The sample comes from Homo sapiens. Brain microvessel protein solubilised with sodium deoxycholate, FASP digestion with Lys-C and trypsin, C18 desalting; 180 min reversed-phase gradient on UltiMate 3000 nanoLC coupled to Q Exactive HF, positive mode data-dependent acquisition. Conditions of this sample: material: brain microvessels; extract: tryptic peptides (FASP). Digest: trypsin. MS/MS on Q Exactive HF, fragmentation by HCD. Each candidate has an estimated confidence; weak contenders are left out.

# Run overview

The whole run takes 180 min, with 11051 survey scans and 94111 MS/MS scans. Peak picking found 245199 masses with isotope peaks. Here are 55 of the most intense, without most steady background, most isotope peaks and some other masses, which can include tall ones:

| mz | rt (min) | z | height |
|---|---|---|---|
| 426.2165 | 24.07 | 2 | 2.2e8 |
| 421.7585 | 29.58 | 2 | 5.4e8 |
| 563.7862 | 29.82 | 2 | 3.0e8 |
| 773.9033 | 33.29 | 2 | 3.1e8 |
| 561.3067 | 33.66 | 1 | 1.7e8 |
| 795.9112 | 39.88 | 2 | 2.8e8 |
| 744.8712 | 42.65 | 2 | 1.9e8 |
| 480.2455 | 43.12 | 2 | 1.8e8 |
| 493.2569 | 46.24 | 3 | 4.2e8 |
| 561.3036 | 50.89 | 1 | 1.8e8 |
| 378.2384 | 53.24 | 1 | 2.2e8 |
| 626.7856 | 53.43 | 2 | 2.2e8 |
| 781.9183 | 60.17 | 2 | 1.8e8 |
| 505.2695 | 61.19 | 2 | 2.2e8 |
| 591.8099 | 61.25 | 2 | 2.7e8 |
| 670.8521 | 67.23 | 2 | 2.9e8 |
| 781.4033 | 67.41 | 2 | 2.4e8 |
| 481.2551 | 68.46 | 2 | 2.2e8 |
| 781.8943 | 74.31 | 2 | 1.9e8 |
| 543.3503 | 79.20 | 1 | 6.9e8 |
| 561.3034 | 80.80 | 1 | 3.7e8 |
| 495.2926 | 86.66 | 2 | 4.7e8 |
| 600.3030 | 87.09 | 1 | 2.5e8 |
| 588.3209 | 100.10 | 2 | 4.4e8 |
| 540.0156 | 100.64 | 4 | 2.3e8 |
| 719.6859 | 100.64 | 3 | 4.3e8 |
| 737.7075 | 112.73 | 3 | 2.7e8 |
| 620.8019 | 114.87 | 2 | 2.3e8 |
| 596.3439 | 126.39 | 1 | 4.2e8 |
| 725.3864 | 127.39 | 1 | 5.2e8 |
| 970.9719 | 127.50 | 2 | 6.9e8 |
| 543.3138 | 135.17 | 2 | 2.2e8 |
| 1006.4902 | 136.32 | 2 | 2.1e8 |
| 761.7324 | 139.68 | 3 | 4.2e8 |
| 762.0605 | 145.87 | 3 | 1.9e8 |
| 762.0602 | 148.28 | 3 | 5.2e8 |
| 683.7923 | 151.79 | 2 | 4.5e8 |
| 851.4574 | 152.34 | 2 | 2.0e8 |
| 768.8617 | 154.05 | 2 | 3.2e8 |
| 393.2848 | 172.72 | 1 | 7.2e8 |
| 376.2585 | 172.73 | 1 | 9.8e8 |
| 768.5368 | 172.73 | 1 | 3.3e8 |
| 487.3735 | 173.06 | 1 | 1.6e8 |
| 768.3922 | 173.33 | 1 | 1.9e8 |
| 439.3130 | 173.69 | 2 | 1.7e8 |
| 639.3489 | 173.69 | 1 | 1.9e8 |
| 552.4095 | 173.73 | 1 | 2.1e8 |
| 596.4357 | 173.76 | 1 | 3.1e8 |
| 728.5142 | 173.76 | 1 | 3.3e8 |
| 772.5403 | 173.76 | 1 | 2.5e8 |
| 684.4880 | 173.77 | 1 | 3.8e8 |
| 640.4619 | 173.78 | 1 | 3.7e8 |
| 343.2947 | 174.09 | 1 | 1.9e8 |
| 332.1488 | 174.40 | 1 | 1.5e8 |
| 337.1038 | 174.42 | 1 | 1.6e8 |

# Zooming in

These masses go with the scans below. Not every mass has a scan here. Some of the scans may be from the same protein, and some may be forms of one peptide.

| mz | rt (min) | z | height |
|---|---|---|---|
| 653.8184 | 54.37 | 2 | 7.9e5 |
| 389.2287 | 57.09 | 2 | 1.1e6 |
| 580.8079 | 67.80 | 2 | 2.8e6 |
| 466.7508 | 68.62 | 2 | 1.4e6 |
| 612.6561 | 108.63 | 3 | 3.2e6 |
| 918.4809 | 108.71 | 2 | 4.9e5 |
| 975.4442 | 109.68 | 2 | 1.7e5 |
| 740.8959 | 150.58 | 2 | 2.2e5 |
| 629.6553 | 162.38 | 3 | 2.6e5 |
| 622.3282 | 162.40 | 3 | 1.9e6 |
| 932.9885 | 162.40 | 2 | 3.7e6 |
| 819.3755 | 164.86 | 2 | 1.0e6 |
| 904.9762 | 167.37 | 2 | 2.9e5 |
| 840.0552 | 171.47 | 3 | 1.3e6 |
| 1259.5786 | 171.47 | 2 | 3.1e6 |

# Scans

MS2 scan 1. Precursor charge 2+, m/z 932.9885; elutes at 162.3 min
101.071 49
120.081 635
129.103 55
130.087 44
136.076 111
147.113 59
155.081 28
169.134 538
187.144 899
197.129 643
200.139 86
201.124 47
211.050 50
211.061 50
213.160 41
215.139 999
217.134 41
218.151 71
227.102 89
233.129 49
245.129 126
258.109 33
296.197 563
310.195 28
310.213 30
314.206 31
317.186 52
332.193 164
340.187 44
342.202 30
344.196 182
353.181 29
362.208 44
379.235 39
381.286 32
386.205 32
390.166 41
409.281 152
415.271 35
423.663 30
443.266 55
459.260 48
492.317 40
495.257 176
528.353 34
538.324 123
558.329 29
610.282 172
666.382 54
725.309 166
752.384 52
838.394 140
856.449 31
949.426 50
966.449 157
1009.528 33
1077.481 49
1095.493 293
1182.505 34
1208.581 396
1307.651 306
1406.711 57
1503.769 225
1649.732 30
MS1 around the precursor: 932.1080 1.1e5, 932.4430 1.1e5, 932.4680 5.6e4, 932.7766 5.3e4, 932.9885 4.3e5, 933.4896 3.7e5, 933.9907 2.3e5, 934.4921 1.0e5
Putative IDs:
* TLFPVVLEQLDDYNAK - confident
From: Laminin subunit alpha-4 (LAMA4, Q16363)
Assigned peaks:
147.113 → y1
218.151 → y2
332.193 → y3
495.257 → y4
610.282 → y5
725.309 → y6
838.394 → y7
966.449 → y8
1095.493 → y9
1208.581 → y10
1307.651 → y11
1406.711 → y12
1503.769 → y13
752.384 → y13++
215.139 → b2
362.208 → b3
459.260 → b4
558.329 → b5
129.103 → y1-H2O
130.087 → y1-NH3
200.139 → y2-H2O
201.124 → y2-NH3
949.426 → y8-NH3
1077.481 → y9-H2O
197.129 → b2-H2O
344.196 → b3-H2O
187.144 → a2
213.160 → VL internal
217.134 → FP-CO internal
245.129 → FP internal
258.109 → EQ internal
296.197 → PVV internal
342.202 → VLE internal
409.281 → PVVL internal
443.266 → FPVV internal
538.324 → PVVLE internal
666.382 → PVVLEQ internal
101.071 → Q immonium
120.081 → F immonium
136.076 → Y immonium

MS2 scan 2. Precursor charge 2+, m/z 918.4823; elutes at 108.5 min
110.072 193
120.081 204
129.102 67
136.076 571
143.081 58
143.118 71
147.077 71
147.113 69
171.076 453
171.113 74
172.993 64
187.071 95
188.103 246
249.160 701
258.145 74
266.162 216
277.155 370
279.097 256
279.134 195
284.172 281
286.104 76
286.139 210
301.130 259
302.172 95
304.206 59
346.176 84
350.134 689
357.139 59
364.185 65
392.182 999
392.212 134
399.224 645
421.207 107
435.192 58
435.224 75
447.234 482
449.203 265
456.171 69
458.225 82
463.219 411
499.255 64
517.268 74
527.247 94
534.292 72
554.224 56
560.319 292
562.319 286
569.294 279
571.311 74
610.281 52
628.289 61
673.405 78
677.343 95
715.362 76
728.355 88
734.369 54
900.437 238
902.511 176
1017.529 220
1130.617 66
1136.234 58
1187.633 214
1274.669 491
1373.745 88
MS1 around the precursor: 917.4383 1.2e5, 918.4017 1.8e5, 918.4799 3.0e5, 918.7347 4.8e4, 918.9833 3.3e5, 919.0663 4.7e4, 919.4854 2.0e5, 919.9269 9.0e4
Putative IDs:
* IYDAVSGIDTQIIYHK - confident
From: Laminin subunit alpha-4 (LAMA4, Q16363)
Assigned peaks:
147.113 → y1
284.172 → y2
447.234 → y3
560.319 → y4
673.405 → y5
902.511 → y7
1017.529 → y8
1130.617 → y9
1187.633 → y10
1274.669 → y11
1373.745 → y12
277.155 → b2
392.182 → b3
463.219 → b4
129.102 → y1-H2O
266.162 → y2-H2O
249.160 → a2
364.185 → a3
435.224 → a4
143.118 → AV-CO internal
171.113 → AV internal
187.071 → DA internal
258.145 → AVS internal
279.097 → YD internal
286.139 → DAV internal
301.130 → YH internal
350.134 → YDA internal
449.203 → YDAV internal
458.225 → IDTQ internal
110.072 → H immonium
136.076 → Y immonium

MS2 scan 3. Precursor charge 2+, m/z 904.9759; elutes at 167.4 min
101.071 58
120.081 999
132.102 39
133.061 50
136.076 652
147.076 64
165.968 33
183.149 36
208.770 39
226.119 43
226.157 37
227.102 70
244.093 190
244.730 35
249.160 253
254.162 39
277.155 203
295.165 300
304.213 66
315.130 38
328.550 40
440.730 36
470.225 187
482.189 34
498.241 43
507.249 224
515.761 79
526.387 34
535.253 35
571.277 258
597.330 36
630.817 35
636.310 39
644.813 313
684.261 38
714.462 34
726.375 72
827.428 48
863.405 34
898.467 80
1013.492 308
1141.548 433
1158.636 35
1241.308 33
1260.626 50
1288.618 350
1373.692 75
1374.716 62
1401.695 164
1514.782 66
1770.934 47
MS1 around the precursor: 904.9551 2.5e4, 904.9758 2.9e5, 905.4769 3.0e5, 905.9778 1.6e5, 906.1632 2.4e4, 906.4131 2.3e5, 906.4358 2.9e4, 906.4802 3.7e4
Putative IDs:
* RPELTETADQFILYL - confident
From: Laminin subunit alpha-4 (LAMA4, Q16363)
Assigned peaks:
132.102 → y1
295.165 → y2
254.162 → b2
597.330 → b5
726.375 → b6
827.428 → b7
898.467 → b8
1013.492 → b9
507.249 → b9++
1141.548 → b10
571.277 → b10++
1288.618 → b11
644.813 → b11++
1401.695 → b12
1514.782 → b13
277.155 → y2-H2O
440.730 → b8-H2O++
498.241 → b9-H2O++
1260.626 → a11
227.102 → PE internal
244.093 → DQ internal
315.130 → ADQ internal
101.071 → Q immonium
120.081 → F immonium
136.076 → Y immonium

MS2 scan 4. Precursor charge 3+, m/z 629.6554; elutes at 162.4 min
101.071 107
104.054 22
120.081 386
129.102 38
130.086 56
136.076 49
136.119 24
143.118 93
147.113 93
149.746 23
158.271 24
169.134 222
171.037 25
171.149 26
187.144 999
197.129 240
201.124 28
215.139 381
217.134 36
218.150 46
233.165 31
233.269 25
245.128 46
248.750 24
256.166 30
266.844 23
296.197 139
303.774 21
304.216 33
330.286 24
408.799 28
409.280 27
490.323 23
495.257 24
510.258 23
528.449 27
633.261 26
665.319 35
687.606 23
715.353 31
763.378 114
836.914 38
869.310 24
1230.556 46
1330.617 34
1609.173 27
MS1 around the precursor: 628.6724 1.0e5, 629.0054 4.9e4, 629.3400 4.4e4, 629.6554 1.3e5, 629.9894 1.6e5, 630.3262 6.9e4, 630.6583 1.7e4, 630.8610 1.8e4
Putative IDs:
* TLFPVVLEQLDDYNAK, carrying a sodium ion in place of a proton (+21.982 Da) at an undetermined site - tentative
From: Laminin subunit alpha-4 (LAMA4, Q16363), if the peptide is right
Assigned peaks:
147.113 → y1
218.150 → y2
495.257 → y4
1230.556 → y10
665.319 → y11++
763.378 → y13++
836.914 → y14++
215.139 → b2
129.102 → y1-H2O
130.086 → y1-NH3
201.124 → y2-NH3
197.129 → b2-H2O
187.144 → a2
217.134 → FP-CO internal
245.128 → FP internal
296.197 → PVV internal
409.280 → PVVL internal
101.071 → Q immonium
120.081 → F immonium
136.076 → Y immonium

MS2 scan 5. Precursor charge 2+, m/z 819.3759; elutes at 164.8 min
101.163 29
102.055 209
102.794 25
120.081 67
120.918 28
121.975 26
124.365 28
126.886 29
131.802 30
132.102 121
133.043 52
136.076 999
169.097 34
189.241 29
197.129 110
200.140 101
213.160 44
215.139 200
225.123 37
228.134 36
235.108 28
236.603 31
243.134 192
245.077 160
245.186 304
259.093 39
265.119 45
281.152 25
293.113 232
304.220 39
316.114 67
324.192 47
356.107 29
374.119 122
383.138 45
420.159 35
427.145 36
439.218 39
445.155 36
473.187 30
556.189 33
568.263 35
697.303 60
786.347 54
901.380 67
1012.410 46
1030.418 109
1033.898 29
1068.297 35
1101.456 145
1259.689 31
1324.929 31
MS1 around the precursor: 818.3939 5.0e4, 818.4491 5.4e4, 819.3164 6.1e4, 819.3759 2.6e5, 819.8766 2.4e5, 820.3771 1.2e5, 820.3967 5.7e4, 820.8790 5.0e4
Putative IDs:
* ELVDEEADEAYELL - confident
From: Laminin subunit alpha-4 (LAMA4, Q16363)
Assigned peaks:
132.102 → y1
245.186 → y2
243.134 → b2
786.347 → b7
901.380 → b8
1030.418 → b9
1101.456 → b10
225.123 → b2-H2O
324.192 → b3-H2O
439.218 → b4-H2O
568.263 → b5-H2O
697.303 → b6-H2O
1012.410 → b9-H2O
102.055 → a1
215.139 → a2
213.160 → LV internal
235.108 → AY internal
245.077 → DE internal
259.093 → EE internal
265.119 → YE-CO internal
293.113 → YE internal
316.114 → EAD internal
356.107 → DEE-H2O internal
374.119 → DEE internal
445.155 → DEEA internal
473.187 → VDEE internal
136.076 → Y immonium

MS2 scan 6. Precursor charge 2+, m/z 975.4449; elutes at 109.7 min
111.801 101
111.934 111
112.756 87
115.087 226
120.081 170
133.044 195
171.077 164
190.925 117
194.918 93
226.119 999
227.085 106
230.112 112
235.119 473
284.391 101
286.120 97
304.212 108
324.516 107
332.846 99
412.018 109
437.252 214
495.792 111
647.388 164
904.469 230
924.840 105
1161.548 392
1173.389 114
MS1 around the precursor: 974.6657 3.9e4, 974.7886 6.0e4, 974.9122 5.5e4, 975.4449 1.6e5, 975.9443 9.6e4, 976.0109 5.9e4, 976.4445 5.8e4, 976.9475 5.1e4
Putative IDs:
* GAPQFC[Carbamidomethyl]QPC[Carbamidomethyl]PC[Carbamidomethyl]PLPHLA - fairly confident
From: Laminin subunit alpha-4 (LAMA4, Q16363)
Assigned peaks:
437.252 → y4
647.388 → y6
904.469 → y8
1161.548 → y10
226.119 → b3
235.119 → PH internal
120.081 → F immonium
133.044 → C(cam) immonium

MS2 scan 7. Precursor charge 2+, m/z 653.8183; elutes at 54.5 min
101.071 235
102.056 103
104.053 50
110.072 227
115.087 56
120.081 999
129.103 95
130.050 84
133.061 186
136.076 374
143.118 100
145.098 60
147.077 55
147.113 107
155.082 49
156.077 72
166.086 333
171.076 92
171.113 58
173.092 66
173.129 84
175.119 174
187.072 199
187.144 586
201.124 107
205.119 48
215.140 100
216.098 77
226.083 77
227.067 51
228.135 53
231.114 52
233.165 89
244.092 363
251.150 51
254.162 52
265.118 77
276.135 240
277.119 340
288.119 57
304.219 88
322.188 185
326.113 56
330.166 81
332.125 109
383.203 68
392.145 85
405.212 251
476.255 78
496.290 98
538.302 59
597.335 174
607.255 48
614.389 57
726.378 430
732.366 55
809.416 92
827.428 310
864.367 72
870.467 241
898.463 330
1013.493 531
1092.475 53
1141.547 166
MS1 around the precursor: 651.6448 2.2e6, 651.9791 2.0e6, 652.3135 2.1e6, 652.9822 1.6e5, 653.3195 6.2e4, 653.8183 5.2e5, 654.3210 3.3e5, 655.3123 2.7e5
Against scan 3, the neutral mass is about 502.32 Da lighter. Shared peaks include that scan's b2, b5, b6, b7, b8, b9 and b10.
Putative IDs:
* RPELTETADQF - confident
From: Laminin subunit alpha-4 (LAMA4, Q16363)
Assigned peaks:
166.086 → y1
254.162 → b2
383.203 → b3
496.290 → b4
597.335 → b5
726.378 → b6
827.428 → b7
898.463 → b8
1013.493 → b9
1141.547 → b10
276.135 → y2-H2O
277.119 → y2-NH3
392.145 → y3-NH3
809.416 → b7-H2O
405.212 → b7-H2O++
870.467 → a8
145.098 → TA-CO internal
155.082 → TA-H2O internal
173.092 → TA internal
187.072 → AD internal
187.144 → LT-CO internal
215.140 → LT internal
216.098 → DQ-CO internal
244.092 → DQ internal
288.119 → TAD internal
101.071 → Q immonium
102.056 → E immonium
120.081 → F immonium

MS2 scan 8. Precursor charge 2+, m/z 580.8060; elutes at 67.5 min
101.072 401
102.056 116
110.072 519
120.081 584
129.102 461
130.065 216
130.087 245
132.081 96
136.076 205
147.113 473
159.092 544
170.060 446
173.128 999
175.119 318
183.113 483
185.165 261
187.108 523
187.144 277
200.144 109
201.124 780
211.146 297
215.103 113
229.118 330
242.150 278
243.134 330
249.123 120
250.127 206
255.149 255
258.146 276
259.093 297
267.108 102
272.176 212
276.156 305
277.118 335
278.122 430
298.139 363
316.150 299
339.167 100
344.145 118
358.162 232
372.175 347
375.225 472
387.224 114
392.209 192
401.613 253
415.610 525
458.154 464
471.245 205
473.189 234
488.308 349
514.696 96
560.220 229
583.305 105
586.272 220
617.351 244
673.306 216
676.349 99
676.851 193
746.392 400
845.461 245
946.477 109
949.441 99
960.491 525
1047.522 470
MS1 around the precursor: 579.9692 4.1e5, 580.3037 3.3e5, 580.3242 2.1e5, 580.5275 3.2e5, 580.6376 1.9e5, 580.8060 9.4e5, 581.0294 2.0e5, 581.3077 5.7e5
Putative IDs:
* LSDVEELVEK - confident
From: Laminin subunit alpha-4 (LAMA4, Q16363)
Assigned peaks:
147.113 → y1
276.156 → y2
375.225 → y3
488.308 → y4
617.351 → y5
746.392 → y6
845.461 → y7
960.491 → y8
1047.522 → y9
201.124 → b2
316.150 → b3
673.306 → b6
129.102 → y1-H2O
130.087 → y1-NH3
258.146 → y2-H2O
183.113 → b2-H2O
298.139 → b3-H2O
173.128 → a2
344.145 → DVE internal
358.162 → VEE internal
372.175 → EEL internal
471.245 → VEEL internal
473.189 → DVEE internal
102.056 → E immonium

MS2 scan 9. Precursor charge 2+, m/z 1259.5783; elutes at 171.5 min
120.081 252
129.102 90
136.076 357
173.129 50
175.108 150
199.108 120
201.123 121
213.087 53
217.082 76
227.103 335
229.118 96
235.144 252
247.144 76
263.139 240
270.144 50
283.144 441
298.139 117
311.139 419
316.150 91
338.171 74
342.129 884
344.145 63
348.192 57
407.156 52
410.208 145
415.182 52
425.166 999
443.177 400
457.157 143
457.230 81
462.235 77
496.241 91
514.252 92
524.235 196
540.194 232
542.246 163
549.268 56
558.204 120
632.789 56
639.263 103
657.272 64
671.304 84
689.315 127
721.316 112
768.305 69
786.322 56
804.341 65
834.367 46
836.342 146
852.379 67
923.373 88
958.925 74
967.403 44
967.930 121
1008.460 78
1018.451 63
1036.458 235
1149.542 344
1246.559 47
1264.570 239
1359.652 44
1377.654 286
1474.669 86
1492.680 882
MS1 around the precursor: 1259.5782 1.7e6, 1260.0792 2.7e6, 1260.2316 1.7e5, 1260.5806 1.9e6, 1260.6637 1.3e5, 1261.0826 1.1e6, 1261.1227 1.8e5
Putative IDs:
* KGEFSGDDSLLDLDPEDTVFYVG - confident
From: Laminin subunit alpha-4 (LAMA4, Q16363)
Assigned peaks:
175.108 → y2
338.171 → y3
462.235 → b4
549.268 → b5
721.316 → b7
836.342 → b8
923.373 → b9
1036.458 → b10
1149.542 → b11
1264.570 → b12
632.789 → b12++
1377.654 → b13
1492.680 → b14
967.930 → b18++
1008.460 → y9-H2O
298.139 → b3-NH3
1018.451 → b10-H2O
1246.559 → b12-H2O
1359.652 → b13-H2O
1474.669 → b14-H2O
958.925 → b18-H2O++
316.150 → DSL internal
342.129 → DPE internal
344.145 → DLD internal
348.192 → TVF internal
407.156 → FSGD internal
410.208 → VFY internal
443.177 → PEDT internal
457.157 → DPED internal
457.230 → LDLD internal
542.246 → PEDTV internal
689.315 → PEDTVF internal
120.081 → F immonium
136.076 → Y immonium

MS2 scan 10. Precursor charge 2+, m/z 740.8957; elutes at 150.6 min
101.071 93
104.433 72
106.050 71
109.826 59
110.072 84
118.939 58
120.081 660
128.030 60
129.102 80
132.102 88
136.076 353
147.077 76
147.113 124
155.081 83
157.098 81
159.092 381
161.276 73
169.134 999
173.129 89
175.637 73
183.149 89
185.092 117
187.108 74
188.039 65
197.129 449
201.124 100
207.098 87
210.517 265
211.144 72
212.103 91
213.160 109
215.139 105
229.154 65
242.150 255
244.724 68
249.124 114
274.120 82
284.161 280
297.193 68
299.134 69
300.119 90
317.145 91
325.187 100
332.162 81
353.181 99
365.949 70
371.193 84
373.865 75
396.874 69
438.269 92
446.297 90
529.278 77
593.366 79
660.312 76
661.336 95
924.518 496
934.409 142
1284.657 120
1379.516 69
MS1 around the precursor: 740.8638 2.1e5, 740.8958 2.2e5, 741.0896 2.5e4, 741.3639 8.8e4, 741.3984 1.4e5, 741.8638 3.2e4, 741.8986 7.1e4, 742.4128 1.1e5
Putative IDs:
* PVSSWPAYFSIVK - confident
From: Laminin subunit alpha-4 (LAMA4, Q16363)
Assigned peaks:
147.113 → y1
446.297 → y4
593.366 → y5
924.518 → y8
1284.657 → y11
197.129 → b2
284.161 → b3
371.193 → b4
129.102 → y1-H2O
229.154 → y2-NH3
353.181 → b4-H2O
169.134 → a2
173.129 → SI-CO internal
187.108 → VS internal
201.124 → SI internal
213.160 → IV internal
274.120 → SW internal
332.162 → PAY internal
120.081 → F immonium
136.076 → Y immonium
159.092 → W immonium

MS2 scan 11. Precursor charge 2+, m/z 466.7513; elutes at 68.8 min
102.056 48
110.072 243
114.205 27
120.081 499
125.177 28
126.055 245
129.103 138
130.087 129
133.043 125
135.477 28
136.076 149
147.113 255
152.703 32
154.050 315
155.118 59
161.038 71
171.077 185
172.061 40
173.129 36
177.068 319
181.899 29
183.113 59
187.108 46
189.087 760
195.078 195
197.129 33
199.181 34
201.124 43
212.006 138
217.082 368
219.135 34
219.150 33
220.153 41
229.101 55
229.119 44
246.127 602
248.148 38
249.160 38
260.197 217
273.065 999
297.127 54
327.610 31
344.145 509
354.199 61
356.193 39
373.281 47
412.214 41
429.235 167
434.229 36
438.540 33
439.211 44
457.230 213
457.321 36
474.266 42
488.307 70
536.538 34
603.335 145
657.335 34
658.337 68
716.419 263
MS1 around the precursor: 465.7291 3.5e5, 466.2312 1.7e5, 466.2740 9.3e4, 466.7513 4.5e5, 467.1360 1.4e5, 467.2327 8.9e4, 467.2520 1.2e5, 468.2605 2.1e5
Putative IDs:
* SELDDIIK - confident
From: Laminin subunit alpha-4 (LAMA4, Q16363)
Assigned peaks:
147.113 → y1
260.197 → y2
373.281 → y3
488.307 → y4
603.335 → y5
716.419 → y6
217.082 → b2
129.103 → y1-H2O
130.087 → y1-NH3
189.087 → a2
344.145 → LDD internal
457.230 → LDDI internal
102.056 → E immonium

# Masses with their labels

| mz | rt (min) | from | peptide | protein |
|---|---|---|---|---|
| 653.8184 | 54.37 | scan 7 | RPELTETADQF | LAMA4 |
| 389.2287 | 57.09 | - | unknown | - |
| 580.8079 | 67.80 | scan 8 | LSDVEELVEK | LAMA4 |
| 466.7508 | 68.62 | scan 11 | SELDDIIK | LAMA4 |
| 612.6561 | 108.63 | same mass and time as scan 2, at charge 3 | IYDAVSGIDTQIIYHK | LAMA4 |
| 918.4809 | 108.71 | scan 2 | IYDAVSGIDTQIIYHK | LAMA4 |
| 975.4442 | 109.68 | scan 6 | GAPQFC[Carbamidomethyl]QPC[Carbamidomethyl]PC[Carbamidomethyl]PLPHLA | LAMA4 |
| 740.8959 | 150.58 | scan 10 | PVSSWPAYFSIVK | LAMA4 |
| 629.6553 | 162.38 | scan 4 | TLFPVVLEQLDDYNAK, carrying a sodium ion in place of a proton (+21.982 Da) at an undetermined site (only a guess) | LAMA4, if the peptide is right |
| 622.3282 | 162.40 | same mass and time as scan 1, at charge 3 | TLFPVVLEQLDDYNAK | LAMA4 |
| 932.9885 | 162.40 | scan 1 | TLFPVVLEQLDDYNAK | LAMA4 |
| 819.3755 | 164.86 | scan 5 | ELVDEEADEAYELL | LAMA4 |
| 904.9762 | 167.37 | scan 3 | RPELTETADQFILYL | LAMA4 |
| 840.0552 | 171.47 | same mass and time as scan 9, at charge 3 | KGEFSGDDSLLDLDPEDTVFYVG | LAMA4 |
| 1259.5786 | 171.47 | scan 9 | KGEFSGDDSLLDLDPEDTVFYVG | LAMA4 |

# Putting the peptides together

- Scans 1, 2, 3, 5, 6, 7, 8, 9, 10 and 11: 10 peptides of Laminin subunit alpha-4 (LAMA4, Q16363). These scans cover residues 124-140, 350-359, 441-454, 469-484, 549-556, 651-666, 871-885, 923-935 and 963-985 of its 1823 residues. Scan 4 may belong here too.